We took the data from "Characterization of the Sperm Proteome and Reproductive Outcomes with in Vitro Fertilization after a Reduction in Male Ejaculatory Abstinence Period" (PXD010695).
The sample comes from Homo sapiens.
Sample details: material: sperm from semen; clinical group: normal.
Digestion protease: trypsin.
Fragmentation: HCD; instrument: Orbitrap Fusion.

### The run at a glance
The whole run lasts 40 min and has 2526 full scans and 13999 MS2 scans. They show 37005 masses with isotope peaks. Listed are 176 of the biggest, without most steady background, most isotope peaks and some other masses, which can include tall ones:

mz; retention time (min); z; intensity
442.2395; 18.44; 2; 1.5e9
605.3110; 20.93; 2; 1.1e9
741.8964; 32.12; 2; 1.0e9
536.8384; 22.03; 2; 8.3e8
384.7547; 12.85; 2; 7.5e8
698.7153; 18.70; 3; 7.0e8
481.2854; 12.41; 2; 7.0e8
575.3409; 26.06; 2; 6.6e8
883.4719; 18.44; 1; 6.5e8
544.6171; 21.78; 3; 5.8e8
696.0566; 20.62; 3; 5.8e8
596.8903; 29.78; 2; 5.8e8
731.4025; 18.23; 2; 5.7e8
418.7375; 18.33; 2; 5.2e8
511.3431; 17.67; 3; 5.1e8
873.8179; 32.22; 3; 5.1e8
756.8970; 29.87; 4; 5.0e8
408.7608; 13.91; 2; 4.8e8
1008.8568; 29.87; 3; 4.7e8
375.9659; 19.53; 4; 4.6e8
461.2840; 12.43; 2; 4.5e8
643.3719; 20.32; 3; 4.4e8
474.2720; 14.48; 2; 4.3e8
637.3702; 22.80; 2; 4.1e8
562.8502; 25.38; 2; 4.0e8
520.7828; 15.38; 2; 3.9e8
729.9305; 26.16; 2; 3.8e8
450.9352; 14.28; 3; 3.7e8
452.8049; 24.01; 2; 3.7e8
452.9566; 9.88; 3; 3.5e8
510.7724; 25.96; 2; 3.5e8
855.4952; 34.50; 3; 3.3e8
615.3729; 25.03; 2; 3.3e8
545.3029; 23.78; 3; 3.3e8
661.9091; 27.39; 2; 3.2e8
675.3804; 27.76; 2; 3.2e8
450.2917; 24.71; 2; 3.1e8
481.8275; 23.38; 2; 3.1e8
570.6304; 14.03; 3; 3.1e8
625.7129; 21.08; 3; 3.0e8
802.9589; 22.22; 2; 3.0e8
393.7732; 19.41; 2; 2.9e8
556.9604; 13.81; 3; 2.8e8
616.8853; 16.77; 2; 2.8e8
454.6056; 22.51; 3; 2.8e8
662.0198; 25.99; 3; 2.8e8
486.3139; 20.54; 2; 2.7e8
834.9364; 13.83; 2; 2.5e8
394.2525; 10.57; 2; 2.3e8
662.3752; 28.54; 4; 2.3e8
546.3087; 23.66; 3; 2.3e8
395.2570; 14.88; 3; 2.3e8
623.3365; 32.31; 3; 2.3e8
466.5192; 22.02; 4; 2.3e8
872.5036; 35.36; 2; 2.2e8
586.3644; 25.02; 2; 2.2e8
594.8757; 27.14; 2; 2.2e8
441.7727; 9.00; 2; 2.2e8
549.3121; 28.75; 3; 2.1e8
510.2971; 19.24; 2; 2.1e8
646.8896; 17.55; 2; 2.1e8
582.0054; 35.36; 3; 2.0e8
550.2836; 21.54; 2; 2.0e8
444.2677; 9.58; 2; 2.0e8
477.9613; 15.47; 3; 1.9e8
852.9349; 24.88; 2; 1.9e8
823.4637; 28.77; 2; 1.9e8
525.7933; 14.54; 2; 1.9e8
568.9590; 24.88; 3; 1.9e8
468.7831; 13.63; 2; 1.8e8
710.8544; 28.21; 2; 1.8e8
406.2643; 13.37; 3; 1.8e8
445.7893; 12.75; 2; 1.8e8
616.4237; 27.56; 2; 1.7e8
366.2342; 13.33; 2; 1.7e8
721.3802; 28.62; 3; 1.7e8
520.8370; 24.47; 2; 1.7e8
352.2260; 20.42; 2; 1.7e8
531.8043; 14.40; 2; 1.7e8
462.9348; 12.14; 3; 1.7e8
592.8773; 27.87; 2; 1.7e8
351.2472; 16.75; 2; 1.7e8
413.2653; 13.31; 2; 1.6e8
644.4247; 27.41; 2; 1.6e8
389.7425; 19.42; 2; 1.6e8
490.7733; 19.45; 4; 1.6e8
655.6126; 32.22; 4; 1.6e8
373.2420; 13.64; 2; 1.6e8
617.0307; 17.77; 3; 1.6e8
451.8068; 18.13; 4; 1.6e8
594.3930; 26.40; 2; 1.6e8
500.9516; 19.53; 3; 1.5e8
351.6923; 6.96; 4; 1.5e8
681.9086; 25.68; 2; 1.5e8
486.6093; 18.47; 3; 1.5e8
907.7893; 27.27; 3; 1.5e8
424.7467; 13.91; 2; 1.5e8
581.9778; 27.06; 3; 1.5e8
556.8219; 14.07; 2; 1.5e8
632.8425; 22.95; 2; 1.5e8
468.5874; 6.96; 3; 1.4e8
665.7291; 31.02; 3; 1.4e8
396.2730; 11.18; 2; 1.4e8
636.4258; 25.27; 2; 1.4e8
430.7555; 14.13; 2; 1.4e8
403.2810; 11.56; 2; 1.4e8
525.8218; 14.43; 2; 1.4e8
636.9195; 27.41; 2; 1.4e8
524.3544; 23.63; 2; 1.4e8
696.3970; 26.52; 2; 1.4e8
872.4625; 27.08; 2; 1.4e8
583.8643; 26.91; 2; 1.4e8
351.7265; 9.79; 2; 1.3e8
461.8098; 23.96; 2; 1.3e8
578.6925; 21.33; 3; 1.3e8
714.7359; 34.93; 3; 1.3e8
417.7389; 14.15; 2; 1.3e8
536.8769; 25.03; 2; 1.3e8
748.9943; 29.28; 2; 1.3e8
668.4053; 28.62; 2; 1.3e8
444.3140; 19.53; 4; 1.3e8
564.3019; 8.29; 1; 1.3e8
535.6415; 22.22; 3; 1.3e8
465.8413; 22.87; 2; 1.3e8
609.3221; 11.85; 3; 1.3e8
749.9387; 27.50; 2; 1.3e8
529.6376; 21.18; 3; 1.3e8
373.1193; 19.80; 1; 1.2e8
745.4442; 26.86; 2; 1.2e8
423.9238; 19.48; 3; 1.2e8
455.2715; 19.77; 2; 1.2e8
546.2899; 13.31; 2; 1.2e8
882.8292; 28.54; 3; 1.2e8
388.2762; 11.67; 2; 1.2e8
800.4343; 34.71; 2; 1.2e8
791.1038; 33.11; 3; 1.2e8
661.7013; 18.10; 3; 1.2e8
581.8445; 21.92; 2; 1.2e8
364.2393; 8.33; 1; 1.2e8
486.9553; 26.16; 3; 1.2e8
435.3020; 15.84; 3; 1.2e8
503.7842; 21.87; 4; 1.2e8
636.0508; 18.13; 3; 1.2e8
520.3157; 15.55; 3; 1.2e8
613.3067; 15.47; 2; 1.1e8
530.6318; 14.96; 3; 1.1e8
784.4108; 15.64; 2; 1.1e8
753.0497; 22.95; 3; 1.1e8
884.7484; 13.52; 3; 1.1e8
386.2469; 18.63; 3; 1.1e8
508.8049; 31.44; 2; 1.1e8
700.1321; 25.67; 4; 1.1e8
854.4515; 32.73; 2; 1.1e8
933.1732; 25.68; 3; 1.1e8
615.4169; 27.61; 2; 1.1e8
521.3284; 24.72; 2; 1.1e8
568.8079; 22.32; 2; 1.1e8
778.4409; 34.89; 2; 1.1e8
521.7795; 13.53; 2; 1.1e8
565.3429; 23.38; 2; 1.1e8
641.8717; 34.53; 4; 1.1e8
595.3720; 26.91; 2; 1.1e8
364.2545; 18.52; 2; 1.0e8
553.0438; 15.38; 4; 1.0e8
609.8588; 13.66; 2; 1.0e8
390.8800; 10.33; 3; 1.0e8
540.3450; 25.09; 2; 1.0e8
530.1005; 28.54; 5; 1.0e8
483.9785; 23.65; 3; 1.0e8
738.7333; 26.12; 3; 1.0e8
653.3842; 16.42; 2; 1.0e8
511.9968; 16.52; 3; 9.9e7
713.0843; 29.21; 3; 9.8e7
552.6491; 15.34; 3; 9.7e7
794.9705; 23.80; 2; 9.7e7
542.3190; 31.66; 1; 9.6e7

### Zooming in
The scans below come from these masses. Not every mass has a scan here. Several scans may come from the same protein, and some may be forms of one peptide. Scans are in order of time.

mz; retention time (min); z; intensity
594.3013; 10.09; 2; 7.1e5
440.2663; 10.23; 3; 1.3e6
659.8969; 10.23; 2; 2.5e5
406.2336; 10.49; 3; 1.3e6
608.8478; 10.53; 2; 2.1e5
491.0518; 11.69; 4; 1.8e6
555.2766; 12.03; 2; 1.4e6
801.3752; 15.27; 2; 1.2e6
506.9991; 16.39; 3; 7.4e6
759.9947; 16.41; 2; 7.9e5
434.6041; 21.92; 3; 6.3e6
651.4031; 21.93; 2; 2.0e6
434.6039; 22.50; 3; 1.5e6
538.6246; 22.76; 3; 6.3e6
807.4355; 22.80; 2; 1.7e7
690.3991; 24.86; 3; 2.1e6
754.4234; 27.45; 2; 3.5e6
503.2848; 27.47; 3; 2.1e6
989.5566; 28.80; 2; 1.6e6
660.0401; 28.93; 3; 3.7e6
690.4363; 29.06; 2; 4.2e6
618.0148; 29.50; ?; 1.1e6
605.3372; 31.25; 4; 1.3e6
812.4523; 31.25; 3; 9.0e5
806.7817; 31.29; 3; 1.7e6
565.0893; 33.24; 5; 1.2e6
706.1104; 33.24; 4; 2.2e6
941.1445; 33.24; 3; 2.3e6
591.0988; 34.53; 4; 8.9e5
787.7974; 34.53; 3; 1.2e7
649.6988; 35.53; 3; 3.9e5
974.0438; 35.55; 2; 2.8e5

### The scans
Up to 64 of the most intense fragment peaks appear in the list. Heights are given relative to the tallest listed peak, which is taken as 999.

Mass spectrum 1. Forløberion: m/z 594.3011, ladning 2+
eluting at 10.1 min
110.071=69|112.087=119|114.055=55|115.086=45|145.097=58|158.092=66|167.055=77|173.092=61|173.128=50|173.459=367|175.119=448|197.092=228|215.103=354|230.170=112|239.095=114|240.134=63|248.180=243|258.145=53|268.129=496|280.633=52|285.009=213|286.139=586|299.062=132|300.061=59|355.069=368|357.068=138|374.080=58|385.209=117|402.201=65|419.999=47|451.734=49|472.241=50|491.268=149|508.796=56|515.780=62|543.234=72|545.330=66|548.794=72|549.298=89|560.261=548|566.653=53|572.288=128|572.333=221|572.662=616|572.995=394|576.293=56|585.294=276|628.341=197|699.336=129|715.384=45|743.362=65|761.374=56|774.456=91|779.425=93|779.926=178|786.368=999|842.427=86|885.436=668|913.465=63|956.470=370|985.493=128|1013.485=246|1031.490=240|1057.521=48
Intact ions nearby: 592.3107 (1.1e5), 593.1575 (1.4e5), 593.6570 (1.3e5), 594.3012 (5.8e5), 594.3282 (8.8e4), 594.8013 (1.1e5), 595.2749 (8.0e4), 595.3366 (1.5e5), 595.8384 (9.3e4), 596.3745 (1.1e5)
Proposed sequence: [+42.0106]-ATAVSRPC[+57.0215]AGR
Match confidence: 0.99
Other candidates: none close
Source protein: Nucleoporin NDC1 (NDC1, Q9BTX1)
Fragment matches: R-NH3 immonium = 112.087 | b(1) = 114.055 | internal TA-CO = 145.097 | y(1)-NH3 = 158.092 | internal TA = 173.092 | y(1) = 175.119 | b(2)-H2O = 197.092 | b(2) = 215.103 | a(3) = 258.145 | b(3)-H2O = 268.129 | y(5) 2+ = 280.633 | b(3) = 286.139 | b(4) = 385.209 | y(7) 2+ = 402.201 | y(8) 2+ = 451.734 | b(5) = 472.241 | y(5)-NH3 = 543.234 | y(5) = 560.261 | parent-H2O 2+ = 585.294 | b(6) = 628.341 | y(6)-NH3 = 699.336 | y(7)-NH3 = 786.368 | b(9) = 956.470 | a(10) = 985.493 | b(10) = 1013.485 | y(10)-NH3 = 1057.521

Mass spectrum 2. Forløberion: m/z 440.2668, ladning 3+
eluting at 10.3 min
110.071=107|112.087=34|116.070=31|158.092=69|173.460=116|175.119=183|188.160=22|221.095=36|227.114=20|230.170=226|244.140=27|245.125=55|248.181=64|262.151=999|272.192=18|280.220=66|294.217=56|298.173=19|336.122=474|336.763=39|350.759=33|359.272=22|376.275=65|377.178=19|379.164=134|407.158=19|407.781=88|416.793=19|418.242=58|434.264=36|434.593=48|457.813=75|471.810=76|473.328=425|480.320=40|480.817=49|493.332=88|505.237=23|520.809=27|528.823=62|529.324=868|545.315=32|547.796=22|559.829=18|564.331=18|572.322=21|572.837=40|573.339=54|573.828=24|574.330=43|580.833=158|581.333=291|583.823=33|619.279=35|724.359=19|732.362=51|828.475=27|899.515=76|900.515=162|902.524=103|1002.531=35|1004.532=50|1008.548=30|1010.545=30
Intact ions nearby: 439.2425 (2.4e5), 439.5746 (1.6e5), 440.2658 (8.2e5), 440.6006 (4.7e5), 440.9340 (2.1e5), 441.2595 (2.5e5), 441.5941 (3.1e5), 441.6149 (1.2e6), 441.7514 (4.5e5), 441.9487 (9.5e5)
Proposed sequence: [+229.1629]-K[+229.1629]NIQDSR
Match confidence: 0.95
Other candidates: none close
Source protein: Septin-1 (SEPTIN1, Q8WYJ6)
Fragment matches: R-NH3 immonium = 112.087 | y(1)-NH3 = 158.092 | y(1) = 175.119 | tag ion = 230.170 | y(2)-H2O = 244.140 | y(2)-NH3 = 245.125 | y(2) = 262.151 | b(1) 2+ = 294.217 | y(3) = 377.178 | b(3) 2+ = 407.781 | parent-H2O 3+ = 434.264 | parent-NH3 3+ = 434.593 | b(4) 2+ = 471.810 | y(4) = 505.237 | b(5)-NH3 2+ = 520.809 | b(5) 2+ = 529.324 | b(6)-NH3 2+ = 564.331 | b(6) 2+ = 572.837 | b(6) 2+ 13C = 573.339 | y(6) = 732.362

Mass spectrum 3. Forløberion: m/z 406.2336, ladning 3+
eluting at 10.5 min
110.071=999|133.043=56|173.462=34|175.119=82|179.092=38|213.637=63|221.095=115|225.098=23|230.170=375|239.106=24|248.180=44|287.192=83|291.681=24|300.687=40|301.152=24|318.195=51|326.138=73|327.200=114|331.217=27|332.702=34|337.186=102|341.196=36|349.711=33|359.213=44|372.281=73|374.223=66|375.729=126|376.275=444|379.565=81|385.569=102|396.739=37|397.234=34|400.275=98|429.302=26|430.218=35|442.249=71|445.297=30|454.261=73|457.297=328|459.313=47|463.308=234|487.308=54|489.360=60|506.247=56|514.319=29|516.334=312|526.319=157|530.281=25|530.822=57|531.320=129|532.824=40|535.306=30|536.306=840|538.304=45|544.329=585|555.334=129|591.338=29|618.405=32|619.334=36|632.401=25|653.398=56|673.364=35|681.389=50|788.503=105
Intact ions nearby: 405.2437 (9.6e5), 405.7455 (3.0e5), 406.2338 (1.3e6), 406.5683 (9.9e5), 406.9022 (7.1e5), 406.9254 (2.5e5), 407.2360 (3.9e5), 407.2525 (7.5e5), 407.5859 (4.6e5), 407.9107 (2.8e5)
Proposed sequence: [+229.1629]-GIGSHC[+57.0215]K[+229.1629]
Match confidence: 0.99
Other candidates: none close
Source protein: DDB1- and CUL4-associated factor 6 (DCAF6, Q58WW2)
Fragment matches: H immonium = 110.071 | C(cam) immonium = 133.043 | internal SH = 225.098 | tag ion = 230.170 | b(1) = 287.192 | y(3) 2+ = 337.186 | b(5) 2+ = 341.196 | a(2) = 372.281 | y(1) = 376.275 | b(2) = 400.275 | a(3) = 429.302 | b(3) = 457.297 | a(4) = 516.334 | b(4)-H2O = 526.319 | y(2) = 536.306 | b(4) = 544.329 | y(3) = 673.364 | b(5) = 681.389

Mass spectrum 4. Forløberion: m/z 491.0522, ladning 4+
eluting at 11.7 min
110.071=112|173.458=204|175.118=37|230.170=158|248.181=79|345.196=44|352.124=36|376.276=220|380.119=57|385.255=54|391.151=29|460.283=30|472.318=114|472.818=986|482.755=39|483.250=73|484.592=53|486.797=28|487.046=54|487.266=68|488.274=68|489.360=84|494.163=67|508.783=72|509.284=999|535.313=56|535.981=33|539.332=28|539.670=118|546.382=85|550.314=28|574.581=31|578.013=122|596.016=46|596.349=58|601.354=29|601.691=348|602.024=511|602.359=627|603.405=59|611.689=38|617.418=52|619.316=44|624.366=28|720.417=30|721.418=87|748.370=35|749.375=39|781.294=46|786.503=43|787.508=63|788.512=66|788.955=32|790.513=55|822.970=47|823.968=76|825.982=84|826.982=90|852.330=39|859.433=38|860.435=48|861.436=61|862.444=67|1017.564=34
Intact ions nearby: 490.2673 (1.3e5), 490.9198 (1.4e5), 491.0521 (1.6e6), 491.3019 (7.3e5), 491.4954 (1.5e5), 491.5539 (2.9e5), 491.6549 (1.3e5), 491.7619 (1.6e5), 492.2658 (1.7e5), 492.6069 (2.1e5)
Proposed sequence: [+229.1629]-DAEK[+229.1629]DPNK[+229.1629]K[+229.1629]
Match confidence: 0.75
Other candidates: none close
Source protein: Testis-expressed basic protein 1 (TSBP1, Q5SRN2), if the peptide is right
Fragment matches: tag ion = 230.170 | b(1) = 345.196 | y(1) = 376.276 | y(4) 2+ = 472.818 | parent-NH3 4+ = 486.797 | parent-NH3 4+ 13C = 487.046 | b(5) 2+ = 509.284 | y(8) 3+ = 539.670 | b(5) = 1017.564

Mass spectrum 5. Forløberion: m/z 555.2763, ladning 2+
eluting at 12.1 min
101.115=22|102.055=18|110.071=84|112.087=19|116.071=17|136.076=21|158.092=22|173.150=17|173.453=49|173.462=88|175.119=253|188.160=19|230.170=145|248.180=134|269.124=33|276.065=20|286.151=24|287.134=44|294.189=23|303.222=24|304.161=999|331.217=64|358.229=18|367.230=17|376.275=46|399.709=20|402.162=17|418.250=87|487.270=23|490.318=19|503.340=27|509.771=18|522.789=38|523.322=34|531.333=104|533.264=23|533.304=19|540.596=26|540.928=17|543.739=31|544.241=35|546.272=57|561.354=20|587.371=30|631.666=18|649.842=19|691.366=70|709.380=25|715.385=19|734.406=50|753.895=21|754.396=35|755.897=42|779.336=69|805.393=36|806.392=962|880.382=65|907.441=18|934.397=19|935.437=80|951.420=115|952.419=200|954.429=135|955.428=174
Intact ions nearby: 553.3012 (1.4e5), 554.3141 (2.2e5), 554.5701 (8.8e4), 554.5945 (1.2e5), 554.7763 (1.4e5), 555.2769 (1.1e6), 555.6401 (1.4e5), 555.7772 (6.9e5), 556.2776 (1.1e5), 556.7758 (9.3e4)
Proposed sequence: [+229.1629]-TSIC[+57.0215]DER
Match confidence: 0.98
Other candidates: none close
Source protein: ATP-citrate synthase (ACLY, P53396)
Fragment matches: E immonium = 102.055 | R-NH3 immonium = 112.087 | y(1)-NH3 = 158.092 | y(1) = 175.119 | tag ion = 230.170 | internal C[+57.0215]D = 276.065 | y(2)-H2O = 286.151 | y(2)-NH3 = 287.134 | a(1) = 303.222 | y(2) = 304.161 | b(1) = 331.217 | y(3)-NH3 = 402.162 | b(2) = 418.250 | a(3) = 503.340 | b(3) = 531.333 | parent-H2O 2+ = 546.272 | b(4) = 691.366 | y(6) = 779.336 | b(5) = 806.392 | a(6) = 907.441 | b(6) = 935.437

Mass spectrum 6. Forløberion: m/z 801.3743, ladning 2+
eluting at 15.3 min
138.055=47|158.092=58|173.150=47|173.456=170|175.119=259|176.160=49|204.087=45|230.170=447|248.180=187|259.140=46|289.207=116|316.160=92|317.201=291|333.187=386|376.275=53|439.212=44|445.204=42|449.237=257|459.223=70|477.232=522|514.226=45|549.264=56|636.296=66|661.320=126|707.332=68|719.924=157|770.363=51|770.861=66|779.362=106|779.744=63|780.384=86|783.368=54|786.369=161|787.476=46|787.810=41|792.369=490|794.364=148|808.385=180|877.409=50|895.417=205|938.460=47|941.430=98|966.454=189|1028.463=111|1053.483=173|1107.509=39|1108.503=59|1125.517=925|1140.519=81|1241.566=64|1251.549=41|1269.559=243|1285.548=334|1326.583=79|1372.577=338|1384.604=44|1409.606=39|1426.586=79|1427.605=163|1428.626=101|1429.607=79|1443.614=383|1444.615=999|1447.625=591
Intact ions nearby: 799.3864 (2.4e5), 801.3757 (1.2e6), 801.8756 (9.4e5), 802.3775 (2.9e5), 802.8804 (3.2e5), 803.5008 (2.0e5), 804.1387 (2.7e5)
Proposed sequence: [+229.1629]-SC[+57.0215]PSFSASSEGTR
Match confidence: 0.99
Other candidates: none close
Source protein: Deoxycytidine kinase (DCK, P27707)
Fragment matches: y(1)-NH3 = 158.092 | y(1) = 175.119 | tag ion = 230.170 | y(2)-NH3 = 259.140 | a(1) = 289.207 | y(3)-NH3 = 316.160 | b(1) = 317.201 | y(3) = 333.187 | y(4)-NH3 = 445.204 | a(2) = 449.237 | b(2)-H2O = 459.223 | b(2) = 477.232 | y(5) = 549.264 | y(6) = 636.296 | b(4) = 661.320 | y(7) = 707.332 | parent-H2O 2+ = 792.369 | y(8) = 794.364 | b(5) = 808.385 | b(6)-H2O = 877.409 | b(6) = 895.417 | a(7) = 938.460 | y(9) = 941.430 | b(7) = 966.454 | y(10) = 1028.463 | b(8) = 1053.483 | y(11)-H2O = 1107.509 | y(11) = 1125.517 | b(9) = 1140.519 | a(10) = 1241.566 | b(10)-H2O = 1251.549 | b(10) = 1269.559 | y(12) = 1285.548 | b(11) = 1326.583

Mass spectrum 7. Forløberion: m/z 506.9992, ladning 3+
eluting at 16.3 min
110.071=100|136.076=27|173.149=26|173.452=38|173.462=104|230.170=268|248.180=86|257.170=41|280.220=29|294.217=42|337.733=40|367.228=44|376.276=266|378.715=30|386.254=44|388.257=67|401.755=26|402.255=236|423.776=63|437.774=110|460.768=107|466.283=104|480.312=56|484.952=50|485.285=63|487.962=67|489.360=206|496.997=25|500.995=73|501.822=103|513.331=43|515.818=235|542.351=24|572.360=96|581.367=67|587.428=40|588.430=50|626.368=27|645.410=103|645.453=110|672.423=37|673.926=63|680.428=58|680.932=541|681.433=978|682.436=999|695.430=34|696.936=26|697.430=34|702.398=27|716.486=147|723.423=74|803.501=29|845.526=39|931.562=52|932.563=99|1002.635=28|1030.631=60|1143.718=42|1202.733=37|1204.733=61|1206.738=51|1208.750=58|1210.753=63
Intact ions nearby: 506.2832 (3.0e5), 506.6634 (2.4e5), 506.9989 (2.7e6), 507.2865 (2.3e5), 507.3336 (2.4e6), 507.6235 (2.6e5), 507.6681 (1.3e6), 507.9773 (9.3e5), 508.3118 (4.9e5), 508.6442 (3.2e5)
Proposed sequence: [+229.1629]-K[+229.1629]SEAGVLK[+229.1629]
Match confidence: 0.99
Other candidates: none close
Source protein: Testis-expressed basic protein 1 (TSBP1, Q5SRN2)
Fragment matches: tag ion = 230.170 | b(1) 2+ = 294.217 | b(2) 2+ = 337.733 | y(1) = 376.276 | b(3) 2+ = 402.255 | b(4) 2+ = 437.774 | b(5) 2+ = 466.283 | y(2) = 489.360 | parent-H2O 3+ = 500.995 | b(6) 2+ = 515.818 | b(7) 2+ = 572.360 | b(1) = 587.428 | y(3) = 588.430 | y(4) = 645.453 | y(5) = 716.486 | b(3) = 803.501 | y(6) = 845.526 | b(5) = 931.562 | y(7) = 932.563 | a(6) = 1002.635 | b(6) = 1030.631 | b(7) = 1143.718

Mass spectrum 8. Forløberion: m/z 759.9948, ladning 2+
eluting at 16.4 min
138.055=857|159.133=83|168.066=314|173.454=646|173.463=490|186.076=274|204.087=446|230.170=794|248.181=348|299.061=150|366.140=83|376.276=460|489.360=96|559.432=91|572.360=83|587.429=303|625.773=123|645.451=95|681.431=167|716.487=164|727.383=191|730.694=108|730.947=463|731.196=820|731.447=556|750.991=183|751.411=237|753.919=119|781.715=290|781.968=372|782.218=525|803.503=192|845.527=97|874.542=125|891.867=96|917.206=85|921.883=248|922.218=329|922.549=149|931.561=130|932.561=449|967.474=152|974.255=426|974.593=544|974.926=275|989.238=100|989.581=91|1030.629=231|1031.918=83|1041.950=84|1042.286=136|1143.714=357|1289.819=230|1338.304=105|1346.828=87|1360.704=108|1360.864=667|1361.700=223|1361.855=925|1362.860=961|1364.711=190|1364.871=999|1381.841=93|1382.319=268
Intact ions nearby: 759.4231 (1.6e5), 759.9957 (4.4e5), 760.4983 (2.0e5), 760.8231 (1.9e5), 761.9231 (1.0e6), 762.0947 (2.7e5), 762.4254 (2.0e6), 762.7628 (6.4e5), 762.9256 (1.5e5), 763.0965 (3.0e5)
Same neutral mass as scan 7, at another charge and at about the same time. The peaks in common include scan 7's b(7), b(7) 2+, y(1), y(2), y(4), y(5), y(6) and y(7).
Proposed sequence: [+229.1629]-K[+229.1629]SEAGVLK[+229.1629]
Match confidence: 0.99
Other candidates: none close
Source protein: Testis-expressed basic protein 1 (TSBP1, Q5SRN2)
Fragment matches: tag ion = 230.170 | y(1) = 376.276 | y(2) = 489.360 | a(1) = 559.432 | b(7) 2+ = 572.360 | b(1) = 587.429 | y(4) = 645.451 | y(5) = 716.487 | parent-H2O 2+ = 750.991 | b(3) = 803.503 | y(6) = 845.527 | b(4) = 874.542 | b(5) = 931.561 | y(7) = 932.561 | b(6) = 1030.629 | b(7) = 1143.714

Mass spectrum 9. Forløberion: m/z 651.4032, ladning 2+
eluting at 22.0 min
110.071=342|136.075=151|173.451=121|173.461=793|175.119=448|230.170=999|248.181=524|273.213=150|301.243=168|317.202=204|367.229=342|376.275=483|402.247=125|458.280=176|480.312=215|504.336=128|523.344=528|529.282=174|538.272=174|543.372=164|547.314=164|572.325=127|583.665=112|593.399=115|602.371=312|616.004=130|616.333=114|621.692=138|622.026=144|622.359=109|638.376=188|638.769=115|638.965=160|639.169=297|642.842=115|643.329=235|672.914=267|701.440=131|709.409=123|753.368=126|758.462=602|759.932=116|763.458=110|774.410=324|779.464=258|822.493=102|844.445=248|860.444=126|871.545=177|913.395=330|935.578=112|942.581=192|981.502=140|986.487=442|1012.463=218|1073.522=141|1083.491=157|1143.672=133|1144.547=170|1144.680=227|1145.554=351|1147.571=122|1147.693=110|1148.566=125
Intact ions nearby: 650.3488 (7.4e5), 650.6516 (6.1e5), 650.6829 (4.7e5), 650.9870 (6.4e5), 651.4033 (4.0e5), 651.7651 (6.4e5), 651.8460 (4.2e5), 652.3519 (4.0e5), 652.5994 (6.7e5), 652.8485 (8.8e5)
Proposed sequence: [+229.1629]-HILAN[+0.9840]FK[+229.1629]
Match confidence: 0.99
Other candidates: none close
Source protein: Translationally-controlled tumor protein (TPT1, P13693) (or a close relative)
Fragment matches: H immonium = 110.071 | tag ion = 230.170 | b(1) = 367.229 | y(1) = 376.275 | b(2) = 480.312 | y(2) = 523.344 | b(3) = 593.399 | y(3) = 638.376 | y(4) = 709.409 | b(5) = 779.464 | y(5) = 822.493 | y(6) = 935.578

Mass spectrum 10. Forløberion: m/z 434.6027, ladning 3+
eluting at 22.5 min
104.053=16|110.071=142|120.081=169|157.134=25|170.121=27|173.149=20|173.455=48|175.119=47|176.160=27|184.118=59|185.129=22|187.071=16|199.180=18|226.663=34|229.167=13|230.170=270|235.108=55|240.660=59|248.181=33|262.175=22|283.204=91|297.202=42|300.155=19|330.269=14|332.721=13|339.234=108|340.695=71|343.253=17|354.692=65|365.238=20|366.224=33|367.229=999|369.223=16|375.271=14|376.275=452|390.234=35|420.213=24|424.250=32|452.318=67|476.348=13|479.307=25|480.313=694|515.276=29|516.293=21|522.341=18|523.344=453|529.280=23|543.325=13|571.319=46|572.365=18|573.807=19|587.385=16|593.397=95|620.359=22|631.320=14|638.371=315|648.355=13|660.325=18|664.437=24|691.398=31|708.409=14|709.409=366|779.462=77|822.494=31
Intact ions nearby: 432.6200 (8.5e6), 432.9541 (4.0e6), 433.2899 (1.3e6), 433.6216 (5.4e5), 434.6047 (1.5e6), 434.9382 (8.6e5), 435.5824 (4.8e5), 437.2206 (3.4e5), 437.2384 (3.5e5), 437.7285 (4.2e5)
The same neutral mass as scan 9, at another charge. The peaks in common include that scan's b(2), b(3), b(5), y(1), y(2), y(3), y(4) and y(5).
Proposed sequence: [+229.1629]-HILAN[+0.9840]FK[+229.1629]
Match confidence: 0.98
Other candidates: none close
Source protein: Translationally-controlled tumor protein (TPT1, P13693) (or a close relative)
Fragment matches: H immonium = 110.071 | F immonium = 120.081 | internal LA-CO = 157.134 | b(1) 2+ = 184.118 | internal LA = 185.129 | internal AN[+0.9840] = 187.071 | tag ion = 230.170 | b(2) 2+ = 240.660 | y(2) 2+ = 262.175 | b(3) 2+ = 297.202 | internal LAN[+0.9840] = 300.155 | b(4) 2+ = 332.721 | a(1) = 339.234 | b(1) = 367.229 | y(1) = 376.275 | b(5) 2+ = 390.234 | a(2) = 452.318 | b(2) = 480.313 | y(2) = 523.344 | b(3) = 593.397 | y(3)-H2O = 620.359 | y(3) = 638.371 | b(4) = 664.437 | y(4)-H2O = 691.398 | y(4) = 709.409 | b(5) = 779.462 | y(5) = 822.494

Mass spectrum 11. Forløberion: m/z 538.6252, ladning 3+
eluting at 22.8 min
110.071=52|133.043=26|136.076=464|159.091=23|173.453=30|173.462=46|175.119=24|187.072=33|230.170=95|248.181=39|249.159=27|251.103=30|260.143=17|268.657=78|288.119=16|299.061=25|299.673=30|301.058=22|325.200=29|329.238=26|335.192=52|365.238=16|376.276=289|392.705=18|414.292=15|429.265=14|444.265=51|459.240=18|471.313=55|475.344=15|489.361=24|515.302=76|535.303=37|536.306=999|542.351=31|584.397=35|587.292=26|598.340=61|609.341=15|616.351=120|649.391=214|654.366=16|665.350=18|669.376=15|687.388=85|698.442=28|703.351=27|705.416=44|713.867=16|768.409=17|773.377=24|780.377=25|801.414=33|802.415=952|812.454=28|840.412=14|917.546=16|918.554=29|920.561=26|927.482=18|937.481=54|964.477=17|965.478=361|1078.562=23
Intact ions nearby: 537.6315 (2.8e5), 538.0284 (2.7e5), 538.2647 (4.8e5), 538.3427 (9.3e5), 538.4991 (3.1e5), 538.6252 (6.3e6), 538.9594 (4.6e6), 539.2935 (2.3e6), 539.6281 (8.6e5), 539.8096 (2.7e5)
Proposed sequence: [+229.1629]-VDATADYIC[+57.0215]K[+229.1629]
Match confidence: 0.99
Other candidates: none close
Source protein: ATP-citrate synthase (ACLY, P53396)
Fragment matches: C(cam) immonium = 133.043 | Y immonium = 136.076 | internal DA = 187.072 | tag ion = 230.170 | y(2)-NH3 2+ = 260.143 | y(2) 2+ = 268.657 | internal DAT = 288.119 | y(3) 2+ = 325.200 | b(1) = 329.238 | y(1) = 376.276 | b(2) = 444.265 | b(3) = 515.302 | y(2) = 536.306 | b(4)-H2O = 598.340 | b(4) = 616.351 | y(3) = 649.391 | b(5)-H2O = 669.376 | b(5) = 687.388 | b(6) = 802.415 | y(4) = 812.454 | y(5) = 927.482 | a(7) = 937.481 | b(7) = 965.478 | b(8) = 1078.562

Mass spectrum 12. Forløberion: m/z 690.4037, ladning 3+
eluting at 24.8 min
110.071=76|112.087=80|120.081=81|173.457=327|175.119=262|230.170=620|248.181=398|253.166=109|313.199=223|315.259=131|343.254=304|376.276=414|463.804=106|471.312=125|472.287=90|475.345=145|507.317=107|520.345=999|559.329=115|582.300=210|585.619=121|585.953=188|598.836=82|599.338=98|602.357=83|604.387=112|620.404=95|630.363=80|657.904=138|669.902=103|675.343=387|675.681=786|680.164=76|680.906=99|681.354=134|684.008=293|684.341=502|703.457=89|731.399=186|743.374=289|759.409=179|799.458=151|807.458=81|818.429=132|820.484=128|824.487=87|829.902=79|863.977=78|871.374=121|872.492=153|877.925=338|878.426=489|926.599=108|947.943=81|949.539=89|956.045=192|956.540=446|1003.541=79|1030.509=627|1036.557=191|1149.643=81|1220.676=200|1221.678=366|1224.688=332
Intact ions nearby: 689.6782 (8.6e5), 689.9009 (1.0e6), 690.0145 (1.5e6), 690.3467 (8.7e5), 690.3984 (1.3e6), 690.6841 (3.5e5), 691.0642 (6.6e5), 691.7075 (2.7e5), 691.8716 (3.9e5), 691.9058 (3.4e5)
Proposed sequence: [+229.1629]-LQMESPDLPK[+229.1629]PLSR
Match confidence: 0.90
Other candidates: none close
Source protein: Cyclin-dependent kinase 18 (CDK18, Q07002)
Fragment matches: R-NH3 immonium = 112.087 | y(1) = 175.119 | tag ion = 230.170 | a(1) = 315.259 | b(1) = 343.254 | y(6) 2+ = 463.804 | b(2) = 471.312 | y(4) = 472.287 | y(7) 2+ = 520.345 | b(3) = 602.357 | y(10) 2+ = 669.902 | b(4) = 731.399 | b(10) 2+ = 799.458 | b(5) = 818.429 | y(13) 2+ = 863.977 | y(6) = 926.599 | b(7) = 1030.509

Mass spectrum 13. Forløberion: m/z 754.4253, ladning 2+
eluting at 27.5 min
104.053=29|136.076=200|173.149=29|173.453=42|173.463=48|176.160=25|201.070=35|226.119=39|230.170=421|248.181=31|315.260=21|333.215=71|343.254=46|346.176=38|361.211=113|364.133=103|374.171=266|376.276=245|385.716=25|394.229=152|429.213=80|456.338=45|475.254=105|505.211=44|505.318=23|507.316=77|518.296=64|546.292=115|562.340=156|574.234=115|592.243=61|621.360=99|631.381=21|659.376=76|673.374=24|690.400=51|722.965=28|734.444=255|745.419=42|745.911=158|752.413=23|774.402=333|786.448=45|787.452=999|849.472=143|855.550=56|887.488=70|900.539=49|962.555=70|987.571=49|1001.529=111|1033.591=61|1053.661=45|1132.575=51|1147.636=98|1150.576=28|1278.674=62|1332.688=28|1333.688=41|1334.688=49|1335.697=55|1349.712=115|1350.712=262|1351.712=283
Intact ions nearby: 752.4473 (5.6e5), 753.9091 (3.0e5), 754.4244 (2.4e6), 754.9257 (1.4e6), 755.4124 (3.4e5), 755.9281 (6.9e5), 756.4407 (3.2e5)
Proposed sequence: [+229.1629]-MNALDLNMK[+229.1629]
Match confidence: 0.99
Other candidates: none close
Source protein: Heme oxygenase 2 (HMOX2, P30519)
Fragment matches: M immonium = 104.053 | tag ion = 230.170 | a(1) = 333.215 | b(1) = 361.211 | y(1) = 376.276 | b(2) = 475.254 | y(2) = 507.316 | a(3) = 518.296 | b(3) = 546.292 | y(3) = 621.360 | a(4) = 631.381 | b(4) = 659.376 | y(4) = 734.444 | parent-H2O 2+ = 745.419 | parent-NH3 2+ = 745.911 | b(5) = 774.402 | y(5) = 849.472 | b(6) = 887.488 | y(6) = 962.555 | b(7) = 1001.529 | y(7) = 1033.591 | b(8) = 1132.575 | y(8) = 1147.636

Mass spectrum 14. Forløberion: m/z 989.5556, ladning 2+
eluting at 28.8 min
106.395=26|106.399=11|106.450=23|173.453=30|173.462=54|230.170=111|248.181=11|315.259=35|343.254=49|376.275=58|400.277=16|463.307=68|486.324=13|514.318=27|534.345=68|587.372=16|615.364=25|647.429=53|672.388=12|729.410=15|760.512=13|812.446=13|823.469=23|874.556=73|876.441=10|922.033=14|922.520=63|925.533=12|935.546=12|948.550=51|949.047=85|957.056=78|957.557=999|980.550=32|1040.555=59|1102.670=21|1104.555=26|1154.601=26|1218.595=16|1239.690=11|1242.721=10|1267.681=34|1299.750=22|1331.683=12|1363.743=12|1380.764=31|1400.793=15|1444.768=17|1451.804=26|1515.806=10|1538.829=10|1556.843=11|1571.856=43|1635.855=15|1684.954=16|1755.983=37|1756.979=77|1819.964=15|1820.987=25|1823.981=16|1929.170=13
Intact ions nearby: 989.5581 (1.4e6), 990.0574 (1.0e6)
Proposed sequence: [+229.1629]-IGNTGGM[+15.9949]LDNILASK[+229.1629]
Match confidence: 0.99
Other candidates: none close
Source protein: ATP-citrate synthase (ACLY, P53396)
Fragment matches: tag ion = 230.170 | a(1) = 315.259 | b(1) = 343.254 | y(1) = 376.275 | b(2) = 400.277 | y(2) = 463.307 | a(3) = 486.324 | b(3) = 514.318 | y(3) = 534.345 | a(4) = 587.372 | b(4) = 615.364 | y(4) = 647.429 | b(5) = 672.388 | b(6) = 729.410 | y(5) = 760.512 | b(7)-CH4SO = 812.446 | y(6) = 874.556 | b(7) = 876.441 | b(8)-CH4SO = 925.533 | parent-CH4SO 2+ = 957.557 | parent-H2O 2+ = 980.550 | b(9)-CH4SO = 1040.555 | y(8) = 1102.670 | b(9) = 1104.555 | b(10)-CH4SO = 1154.601 | b(10) = 1218.595 | y(10)-CH4SO = 1242.721 | b(11)-CH4SO = 1267.681 | y(11)-CH4SO = 1299.750 | b(11) = 1331.683 | y(11) = 1363.743 | b(12)-CH4SO = 1380.764 | y(12)-CH4SO = 1400.793 | b(12) = 1444.768 | b(13)-CH4SO = 1451.804 | b(13) = 1515.806 | b(14)-CH4SO = 1538.829 | y(14)-CH4SO = 1571.856 | y(14) = 1635.855

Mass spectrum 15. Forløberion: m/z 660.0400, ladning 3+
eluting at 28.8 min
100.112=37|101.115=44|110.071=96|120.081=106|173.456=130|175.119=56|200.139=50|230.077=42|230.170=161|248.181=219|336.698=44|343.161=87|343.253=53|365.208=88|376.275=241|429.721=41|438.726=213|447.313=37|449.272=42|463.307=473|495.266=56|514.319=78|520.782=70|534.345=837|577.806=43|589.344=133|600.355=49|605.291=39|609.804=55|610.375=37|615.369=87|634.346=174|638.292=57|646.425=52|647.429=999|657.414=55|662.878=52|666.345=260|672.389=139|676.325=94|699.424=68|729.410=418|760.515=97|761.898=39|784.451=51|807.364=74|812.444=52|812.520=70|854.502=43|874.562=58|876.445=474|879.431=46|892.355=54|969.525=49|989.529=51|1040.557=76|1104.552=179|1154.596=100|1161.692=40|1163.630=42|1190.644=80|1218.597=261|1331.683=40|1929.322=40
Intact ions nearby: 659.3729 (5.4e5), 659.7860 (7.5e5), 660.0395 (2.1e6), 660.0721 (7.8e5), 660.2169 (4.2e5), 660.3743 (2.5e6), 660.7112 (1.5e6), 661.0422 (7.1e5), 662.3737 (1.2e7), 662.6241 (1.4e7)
Same neutral mass as scan 14, at another charge and at about the same time. The peaks in common include that scan's b(10), b(11), y(1), y(2), y(3), y(4), y(5) and y(6).
Proposed sequence: [+229.1629]-IGNTGGM[+15.9949]LDNILASK[+229.1629]
Match confidence: 0.99
Other candidates: none close
Source protein: ATP-citrate synthase (ACLY, P53396)
Fragment matches: internal DN = 230.077 | tag ion = 230.170 | internal LDN = 343.161 | b(1) = 343.253 | y(1) = 376.275 | y(2) = 463.307 | b(3) = 514.319 | y(3) = 534.345 | b(4) = 615.369 | y(4) = 647.429 | b(5) = 672.389 | b(6) = 729.410 | y(5) = 760.515 | b(7)-CH4SO = 812.444 | y(6) = 874.562 | b(7) = 876.445 | b(8) = 989.529 | b(9)-CH4SO = 1040.557 | b(9) = 1104.552 | b(10)-CH4SO = 1154.596 | b(10) = 1218.597 | b(11) = 1331.683

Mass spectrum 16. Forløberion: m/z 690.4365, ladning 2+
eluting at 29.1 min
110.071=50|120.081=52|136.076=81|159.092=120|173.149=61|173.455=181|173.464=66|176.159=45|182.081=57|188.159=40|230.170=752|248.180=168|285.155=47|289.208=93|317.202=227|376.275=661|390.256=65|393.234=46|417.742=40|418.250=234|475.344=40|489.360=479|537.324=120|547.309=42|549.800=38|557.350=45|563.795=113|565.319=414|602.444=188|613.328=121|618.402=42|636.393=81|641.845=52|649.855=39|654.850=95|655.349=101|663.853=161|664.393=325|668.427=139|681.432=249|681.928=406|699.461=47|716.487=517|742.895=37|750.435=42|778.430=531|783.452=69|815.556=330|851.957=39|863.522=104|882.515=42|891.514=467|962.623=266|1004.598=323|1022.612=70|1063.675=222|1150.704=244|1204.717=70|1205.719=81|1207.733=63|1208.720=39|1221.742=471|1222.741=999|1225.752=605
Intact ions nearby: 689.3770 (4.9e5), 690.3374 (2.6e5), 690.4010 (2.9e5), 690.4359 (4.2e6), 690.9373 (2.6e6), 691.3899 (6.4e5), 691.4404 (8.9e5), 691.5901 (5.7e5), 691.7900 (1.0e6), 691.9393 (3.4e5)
Proposed sequence: [+229.1629]-STFVNILK[+229.1629]
Match confidence: 0.99
Other candidates: none close
Source protein: Deoxycytidine kinase (DCK, P27707)
Fragment matches: F immonium = 120.081 | tag ion = 230.170 | a(1) = 289.208 | b(1) = 317.202 | y(1) = 376.275 | a(2) = 390.256 | b(2) = 418.250 | y(2) = 489.360 | a(3) = 537.324 | b(3)-H2O = 547.309 | b(3) = 565.319 | y(3) = 602.444 | a(4) = 636.393 | b(4) = 664.393 | parent-H2O 2+ = 681.432 | parent-NH3 2+ = 681.928 | y(4)-NH3 = 699.461 | y(4) = 716.487 | a(5) = 750.435 | b(5) = 778.430 | y(5) = 815.556 | a(6) = 863.522 | b(6) = 891.514 | y(6) = 962.623 | b(7) = 1004.598 | y(7) = 1063.675

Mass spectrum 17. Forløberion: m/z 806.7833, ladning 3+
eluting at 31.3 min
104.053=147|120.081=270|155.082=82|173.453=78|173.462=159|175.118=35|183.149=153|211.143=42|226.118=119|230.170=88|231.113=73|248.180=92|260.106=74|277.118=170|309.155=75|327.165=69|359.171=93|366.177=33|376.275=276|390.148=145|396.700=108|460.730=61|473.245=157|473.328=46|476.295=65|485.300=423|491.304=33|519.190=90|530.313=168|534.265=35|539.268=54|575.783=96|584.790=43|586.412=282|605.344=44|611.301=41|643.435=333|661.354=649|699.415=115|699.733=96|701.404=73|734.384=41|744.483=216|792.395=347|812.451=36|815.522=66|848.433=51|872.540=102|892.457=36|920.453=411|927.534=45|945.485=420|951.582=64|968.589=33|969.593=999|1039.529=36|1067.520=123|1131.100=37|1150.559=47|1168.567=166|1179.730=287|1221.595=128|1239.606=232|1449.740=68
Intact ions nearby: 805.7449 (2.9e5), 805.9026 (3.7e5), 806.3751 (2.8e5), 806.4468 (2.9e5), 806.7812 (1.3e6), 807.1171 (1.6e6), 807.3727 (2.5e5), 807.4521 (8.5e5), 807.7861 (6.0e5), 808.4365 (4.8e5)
Proposed sequence: [+229.1629]-TAGAMMQFTAPIPGATGPIK[+229.1629]
Match confidence: 0.99
Other candidates: none close
Source protein: Testis-expressed basic protein 1 (TSBP1, Q5SRN2)
Fragment matches: M immonium = 104.053 | F immonium = 120.081 | internal PG = 155.082 | internal PI-CO = 183.149 | internal PI = 211.143 | internal PGA = 226.118 | tag ion = 230.170 | internal MQ = 260.106 | internal PGAT = 327.165 | y(1) = 376.275 | y(8)-H2O 2+ = 476.295 | y(8) 2+ = 485.300 | b(4) = 530.313 | y(3) = 586.412 | y(4) = 643.435 | b(5) = 661.354 | y(5) = 744.483 | b(6) = 792.395 | y(6) = 815.522 | y(7) = 872.540 | a(7) = 892.457 | b(7) = 920.453 | y(8)-H2O = 951.582 | y(8) = 969.593 | a(8) = 1039.529 | b(8) = 1067.520 | b(9)-H2O = 1150.559 | b(9) = 1168.567 | y(10) = 1179.730 | b(10)-H2O = 1221.595 | b(10) = 1239.606 | b(12) = 1449.740

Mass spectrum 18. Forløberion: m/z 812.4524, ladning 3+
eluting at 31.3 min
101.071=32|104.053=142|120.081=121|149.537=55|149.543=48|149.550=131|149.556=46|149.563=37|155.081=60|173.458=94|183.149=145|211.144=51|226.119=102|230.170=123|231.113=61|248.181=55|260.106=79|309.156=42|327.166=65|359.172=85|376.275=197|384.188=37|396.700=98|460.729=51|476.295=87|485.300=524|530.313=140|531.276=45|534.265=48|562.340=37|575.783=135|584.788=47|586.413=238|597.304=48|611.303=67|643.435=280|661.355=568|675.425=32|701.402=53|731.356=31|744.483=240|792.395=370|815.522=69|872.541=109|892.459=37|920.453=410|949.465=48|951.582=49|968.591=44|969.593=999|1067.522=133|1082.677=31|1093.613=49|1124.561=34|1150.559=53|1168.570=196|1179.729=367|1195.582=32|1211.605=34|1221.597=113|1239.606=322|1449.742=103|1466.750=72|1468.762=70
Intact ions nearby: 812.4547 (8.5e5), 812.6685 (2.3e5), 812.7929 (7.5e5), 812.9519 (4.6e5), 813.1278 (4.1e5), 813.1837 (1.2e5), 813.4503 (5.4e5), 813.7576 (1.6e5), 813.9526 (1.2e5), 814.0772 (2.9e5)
Proposed sequence: [+229.1629]-TAGAMMQFTAP[+15.9949]IPGATGPIK[+229.1629] picked at isotope +1
Match confidence: 0.90
Other candidates: none close
Source protein: Testis-expressed basic protein 1 (TSBP1, Q5SRN2)
Fragment matches: Q immonium = 101.071 | M immonium = 104.053 | F immonium = 120.081 | internal PG = 155.081 | internal IP-CO = 183.149 | internal IP = 211.144 | internal PGA = 226.119 | tag ion = 230.170 | internal MQ = 260.106 | internal PGAT = 327.166 | y(1) = 376.275 | internal PGATG = 384.188 | y(8)-H2O 2+ = 476.295 | y(8) 2+ = 485.300 | b(4) = 530.313 | y(3) = 586.413 | y(4) = 643.435 | b(5) = 661.355 | y(5) = 744.483 | b(6) = 792.395 | y(6) = 815.522 | y(7) = 872.541 | a(7) = 892.459 | b(7) = 920.453 | y(8)-H2O = 951.582 | y(8) = 969.593 | b(8) = 1067.522 | y(9) = 1082.677 | b(9)-H2O = 1150.559 | b(9) = 1168.570 | a(10) = 1211.605 | b(10)-H2O = 1221.597 | b(10) = 1239.606

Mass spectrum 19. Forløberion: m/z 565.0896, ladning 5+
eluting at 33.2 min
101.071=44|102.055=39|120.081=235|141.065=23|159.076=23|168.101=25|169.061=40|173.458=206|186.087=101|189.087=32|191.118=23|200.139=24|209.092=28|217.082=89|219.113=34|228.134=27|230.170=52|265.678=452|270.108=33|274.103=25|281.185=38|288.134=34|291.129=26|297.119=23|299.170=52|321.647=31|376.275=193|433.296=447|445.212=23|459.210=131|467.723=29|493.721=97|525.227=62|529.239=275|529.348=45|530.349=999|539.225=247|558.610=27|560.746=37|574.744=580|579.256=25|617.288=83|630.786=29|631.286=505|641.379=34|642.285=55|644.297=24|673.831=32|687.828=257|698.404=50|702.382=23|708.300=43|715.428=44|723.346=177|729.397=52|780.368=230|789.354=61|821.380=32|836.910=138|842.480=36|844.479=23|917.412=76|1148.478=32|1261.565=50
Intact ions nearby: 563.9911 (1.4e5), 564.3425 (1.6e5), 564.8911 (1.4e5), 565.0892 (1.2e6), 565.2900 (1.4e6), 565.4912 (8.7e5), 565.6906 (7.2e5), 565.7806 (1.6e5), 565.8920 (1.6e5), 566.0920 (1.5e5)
Proposed sequence: [+229.1629]-C[+57.0215]HDFQC[+57.0215]ALLANLFASEGQPGK[+229.1629]
Match confidence: 0.99
Other candidates: none close
Source protein: Ester hydrolase C11orf54 (C11orf54, Q9H0W9)
Fragment matches: Q immonium = 101.071 | E immonium = 102.055 | F immonium = 120.081 | internal AS-H2O = 141.065 | internal AS = 159.076 | internal AN = 186.087 | internal SE-CO = 189.087 | internal FA-CO = 191.118 | internal NL-CO = 200.139 | internal SE = 217.082 | internal FA = 219.113 | internal NL = 228.134 | tag ion = 230.170 | y(3) 2+ = 265.678 | internal SEG = 274.103 | internal LAN = 299.170 | b(3) 2+ = 321.647 | y(1) = 376.275 | y(2) = 433.296 | b(5) 2+ = 459.210 | y(3) = 530.349 | b(6) 2+ = 539.225 | b(7) 2+ = 574.744 | b(8) 2+ = 631.286 | y(4)-NH3 = 641.379 | b(3) = 642.285 | b(9) 2+ = 687.828 | y(5)-NH3 = 698.404 | y(5) = 715.428 | b(10) 2+ = 723.346 | b(11) 2+ = 780.368 | b(4) = 789.354 | b(12) 2+ = 836.910 | y(6) = 844.479 | b(5) = 917.412 | b(7) = 1148.478 | b(8) = 1261.565

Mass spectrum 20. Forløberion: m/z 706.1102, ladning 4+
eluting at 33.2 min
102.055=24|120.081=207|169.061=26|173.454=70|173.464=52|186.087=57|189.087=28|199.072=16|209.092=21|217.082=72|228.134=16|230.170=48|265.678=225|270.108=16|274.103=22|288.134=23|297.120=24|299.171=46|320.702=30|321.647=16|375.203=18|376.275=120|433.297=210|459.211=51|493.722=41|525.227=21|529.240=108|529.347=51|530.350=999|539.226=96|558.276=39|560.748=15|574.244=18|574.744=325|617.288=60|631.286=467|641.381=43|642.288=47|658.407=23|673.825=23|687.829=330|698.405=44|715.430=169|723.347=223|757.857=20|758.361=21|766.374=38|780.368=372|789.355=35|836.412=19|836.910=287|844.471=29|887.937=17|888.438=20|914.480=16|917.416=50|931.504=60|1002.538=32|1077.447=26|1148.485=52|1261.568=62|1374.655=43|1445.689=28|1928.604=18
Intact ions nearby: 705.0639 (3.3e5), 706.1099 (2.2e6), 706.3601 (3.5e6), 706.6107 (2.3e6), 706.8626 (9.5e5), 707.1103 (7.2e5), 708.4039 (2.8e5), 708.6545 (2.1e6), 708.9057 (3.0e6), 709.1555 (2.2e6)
The same neutral mass as scan 19, in a different charge state and at about the same time. The peaks in common include scan 19's b(11) 2+, b(12) 2+, y(1), y(2), y(3), y(3) 2+, y(5) and y(6).
Proposed sequence: [+229.1629]-C[+57.0215]HDFQC[+57.0215]ALLANLFASEGQPGK[+229.1629]
Match confidence: 0.99
Other candidates: none close
Source protein: Ester hydrolase C11orf54 (C11orf54, Q9H0W9)
Fragment matches: E immonium = 102.055 | F immonium = 120.081 | internal AN = 186.087 | internal SE-CO = 189.087 | internal SE-H2O = 199.072 | internal SE = 217.082 | internal NL = 228.134 | tag ion = 230.170 | y(3) 2+ = 265.678 | internal SEG = 274.103 | internal LAN = 299.171 | b(3) 2+ = 321.647 | internal NLF = 375.203 | y(1) = 376.275 | y(2) = 433.297 | b(5) 2+ = 459.211 | y(3) = 530.350 | b(6) 2+ = 539.226 | b(7) 2+ = 574.744 | b(8) 2+ = 631.286 | y(4)-NH3 = 641.381 | b(3) = 642.288 | y(4) = 658.407 | b(9) 2+ = 687.829 | y(5)-NH3 = 698.405 | y(5) = 715.430 | b(10) 2+ = 723.347 | b(11) 2+ = 780.368 | b(4) = 789.355 | b(12) 2+ = 836.910 | y(6) = 844.471 | y(7)-NH3 = 914.480 | b(5) = 917.416 | y(7) = 931.504 | y(8) = 1002.538 | b(6) = 1077.447 | b(7) = 1148.485 | b(8) = 1261.568 | b(9) = 1374.655 | b(10) = 1445.689

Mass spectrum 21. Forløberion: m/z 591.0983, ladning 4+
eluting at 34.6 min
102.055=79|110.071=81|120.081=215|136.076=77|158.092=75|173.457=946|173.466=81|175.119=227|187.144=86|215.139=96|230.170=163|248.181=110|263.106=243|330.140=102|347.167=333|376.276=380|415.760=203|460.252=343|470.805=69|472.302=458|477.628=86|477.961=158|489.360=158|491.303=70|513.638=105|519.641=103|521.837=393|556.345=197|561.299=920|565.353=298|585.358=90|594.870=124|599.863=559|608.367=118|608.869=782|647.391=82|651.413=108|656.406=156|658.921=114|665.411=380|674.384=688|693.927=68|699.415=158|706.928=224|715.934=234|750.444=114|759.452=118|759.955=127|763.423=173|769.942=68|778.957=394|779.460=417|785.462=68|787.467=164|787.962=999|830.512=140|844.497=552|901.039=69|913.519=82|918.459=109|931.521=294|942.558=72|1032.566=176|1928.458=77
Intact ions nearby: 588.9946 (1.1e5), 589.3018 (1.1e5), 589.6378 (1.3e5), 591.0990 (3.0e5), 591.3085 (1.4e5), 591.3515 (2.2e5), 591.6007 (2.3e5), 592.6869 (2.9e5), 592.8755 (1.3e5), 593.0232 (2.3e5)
Proposed sequence: [+229.1629]-AGK[+229.1629]DLVSSLTSGLLTIGDR
Match confidence: 0.99
Other candidates: none close
Source protein: ATP-citrate synthase (ACLY, P53396)
Fragment matches: y(1)-NH3 = 158.092 | y(1) = 175.119 | internal LT-CO = 187.144 | internal LT = 215.139 | tag ion = 230.170 | y(3)-NH3 = 330.140 | y(3) = 347.167 | b(4) 2+ = 415.760 | y(4) = 460.252 | b(5) 2+ = 472.302 | b(6) 2+ = 521.837 | b(7)-H2O 2+ = 556.345 | y(5) = 561.299 | b(7) 2+ = 565.353 | b(8)-H2O 2+ = 599.863 | b(8) 2+ = 608.869 | b(9)-H2O 2+ = 656.406 | b(9) 2+ = 665.411 | y(6) = 674.384 | b(10)-H2O 2+ = 706.928 | b(10) 2+ = 715.934 | b(11)-H2O 2+ = 750.444 | b(11) 2+ = 759.452 | b(11) 2+ 13C = 759.955 | b(12)-H2O 2+ = 778.957 | b(12)-H2O 2+ 13C = 779.460 | y(7) = 787.467 | b(12) 2+ = 787.962 | b(4) = 830.512 | y(8) = 844.497 | b(14) 2+ = 901.039 | y(9)-H2O = 913.519 | y(9) = 931.521 | b(15)-H2O 2+ = 942.558 | y(10) = 1032.566

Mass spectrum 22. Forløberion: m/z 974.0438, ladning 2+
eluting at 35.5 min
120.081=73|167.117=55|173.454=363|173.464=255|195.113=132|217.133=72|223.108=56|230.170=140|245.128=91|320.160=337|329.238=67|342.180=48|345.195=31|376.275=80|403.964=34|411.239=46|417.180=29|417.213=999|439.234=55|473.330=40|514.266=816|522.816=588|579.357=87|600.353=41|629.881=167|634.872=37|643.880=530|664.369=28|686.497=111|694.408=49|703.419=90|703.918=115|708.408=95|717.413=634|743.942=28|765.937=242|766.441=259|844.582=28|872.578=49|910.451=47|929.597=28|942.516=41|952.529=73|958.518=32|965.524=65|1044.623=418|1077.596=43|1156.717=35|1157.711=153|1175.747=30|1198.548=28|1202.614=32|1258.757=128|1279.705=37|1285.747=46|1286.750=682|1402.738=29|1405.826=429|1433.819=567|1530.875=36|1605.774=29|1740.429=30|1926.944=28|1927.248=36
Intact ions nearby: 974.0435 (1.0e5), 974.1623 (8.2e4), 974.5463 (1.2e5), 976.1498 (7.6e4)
Proposed sequence: [+229.1629]-VK[+229.1629]WGDIEFPPPFG
Match confidence: 0.99
Other candidates: none close
Source protein: ATP-citrate synthase (ACLY, P53396)
Fragment matches: F immonium = 120.081 | internal PP-CO = 167.117 | internal PP = 195.113 | internal FP-CO = 217.133 | y(2) = 223.108 | tag ion = 230.170 | internal FP = 245.128 | y(3) = 320.160 | b(1) = 329.238 | internal FPP = 342.180 | y(4) = 417.213 | internal FPPP = 439.234 | y(5) = 514.266 | b(6) 2+ = 579.357 | b(7)-H2O 2+ = 634.872 | b(7) 2+ = 643.880 | b(2) = 686.497 | b(8)-H2O 2+ = 708.408 | b(8) 2+ = 717.413 | b(9) 2+ = 765.937 | b(9) 2+ 13C = 766.441 | a(3) = 844.582 | b(3) = 872.578 | b(4) = 929.597 | parent-NH3 2+ = 965.524 | b(5) = 1044.623 | b(6) = 1157.711 | a(7) = 1258.757 | b(7) = 1286.750 | a(8) = 1405.826 | b(8) = 1433.819 | b(9) = 1530.875

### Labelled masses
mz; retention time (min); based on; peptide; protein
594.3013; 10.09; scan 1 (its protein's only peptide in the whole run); [+42.0106]-ATAVSRPC[+57.0215]AGR; NDC1 (rests on one peptide)
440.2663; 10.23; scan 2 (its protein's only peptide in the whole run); [+229.1629]-K[+229.1629]NIQDSR; SEPTIN1 (rests on one peptide)
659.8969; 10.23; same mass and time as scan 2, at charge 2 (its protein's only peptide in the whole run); [+229.1629]-K[+229.1629]NIQDSR; SEPTIN1 (rests on one peptide)
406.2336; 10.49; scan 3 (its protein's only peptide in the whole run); [+229.1629]-GIGSHC[+57.0215]K[+229.1629]; DCAF6 (rests on one peptide)
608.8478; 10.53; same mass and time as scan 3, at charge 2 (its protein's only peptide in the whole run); [+229.1629]-GIGSHC[+57.0215]K[+229.1629]; DCAF6 (rests on one peptide)
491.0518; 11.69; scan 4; [+229.1629]-DAEK[+229.1629]DPNK[+229.1629]K[+229.1629] (uncertain); TSBP1, if the peptide is right
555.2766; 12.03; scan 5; [+229.1629]-TSIC[+57.0215]DER; ACLY
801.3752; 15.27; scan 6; [+229.1629]-SC[+57.0215]PSFSASSEGTR; DCK
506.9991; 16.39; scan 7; [+229.1629]-K[+229.1629]SEAGVLK[+229.1629]; TSBP1
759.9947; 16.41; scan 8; [+229.1629]-K[+229.1629]SEAGVLK[+229.1629]; TSBP1
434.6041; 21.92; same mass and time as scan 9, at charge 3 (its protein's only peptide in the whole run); [+229.1629]-HILAN[+0.9840]FK[+229.1629]; TPT1 (or a close relative) (rests on one peptide)
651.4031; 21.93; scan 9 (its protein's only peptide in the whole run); [+229.1629]-HILAN[+0.9840]FK[+229.1629]; TPT1 (or a close relative) (rests on one peptide)
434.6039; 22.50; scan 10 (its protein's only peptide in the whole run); [+229.1629]-HILAN[+0.9840]FK[+229.1629]; TPT1 (or a close relative) (rests on one peptide)
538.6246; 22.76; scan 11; [+229.1629]-VDATADYIC[+57.0215]K[+229.1629]; ACLY
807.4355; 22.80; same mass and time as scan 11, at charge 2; [+229.1629]-VDATADYIC[+57.0215]K[+229.1629]; ACLY
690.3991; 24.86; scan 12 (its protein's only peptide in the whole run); [+229.1629]-LQMESPDLPK[+229.1629]PLSR; CDK18 (rests on one peptide)
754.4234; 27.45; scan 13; [+229.1629]-MNALDLNMK[+229.1629]; HMOX2
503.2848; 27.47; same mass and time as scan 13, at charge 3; [+229.1629]-MNALDLNMK[+229.1629]; HMOX2
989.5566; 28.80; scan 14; [+229.1629]-IGNTGGM[+15.9949]LDNILASK[+229.1629]; ACLY
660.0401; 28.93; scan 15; [+229.1629]-IGNTGGM[+15.9949]LDNILASK[+229.1629]; ACLY
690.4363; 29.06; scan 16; [+229.1629]-STFVNILK[+229.1629]; DCK
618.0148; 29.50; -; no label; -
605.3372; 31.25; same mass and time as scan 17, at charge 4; [+229.1629]-TAGAMMQFTAPIPGATGPIK[+229.1629]; TSBP1
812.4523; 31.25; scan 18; [+229.1629]-TAGAMMQFTAP[+15.9949]IPGATGPIK[+229.1629] picked at isotope +1; TSBP1
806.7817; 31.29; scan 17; [+229.1629]-TAGAMMQFTAPIPGATGPIK[+229.1629]; TSBP1
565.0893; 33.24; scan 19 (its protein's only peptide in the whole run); [+229.1629]-C[+57.0215]HDFQC[+57.0215]ALLANLFASEGQPGK[+229.1629]; C11orf54 (rests on one peptide)
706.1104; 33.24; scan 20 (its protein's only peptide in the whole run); [+229.1629]-C[+57.0215]HDFQC[+57.0215]ALLANLFASEGQPGK[+229.1629]; C11orf54 (rests on one peptide)
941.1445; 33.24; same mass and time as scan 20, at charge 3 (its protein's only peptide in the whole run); [+229.1629]-C[+57.0215]HDFQC[+57.0215]ALLANLFASEGQPGK[+229.1629]; C11orf54 (rests on one peptide)
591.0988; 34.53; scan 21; [+229.1629]-AGK[+229.1629]DLVSSLTSGLLTIGDR; ACLY
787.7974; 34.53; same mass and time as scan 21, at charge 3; [+229.1629]-AGK[+229.1629]DLVSSLTSGLLTIGDR; ACLY
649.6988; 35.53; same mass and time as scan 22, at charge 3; [+229.1629]-VK[+229.1629]WGDIEFPPPFG; ACLY
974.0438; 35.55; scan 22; [+229.1629]-VK[+229.1629]WGDIEFPPPFG; ACLY

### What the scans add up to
- Scans 5, 11, 14, 15, 21 and 22: 5 peptides of ATP-citrate synthase (ACLY, P53396). These scans cover residues 221-243, 636-650, 842-848 and 916-934 of its 1101 residues.
- Scans 6 and 16: 2 peptides of Deoxycytidine kinase (DCK, P27707). These scans cover residues 8-20 and 35-42 of its 260 residues.
- Scans 7, 8, 17 and 18: 2 peptides of Testis-expressed basic protein 1 (TSBP1, Q5SRN2). These scans cover residues 132-151 and 445-452 of its 563 residues. Scan 4 may belong here too.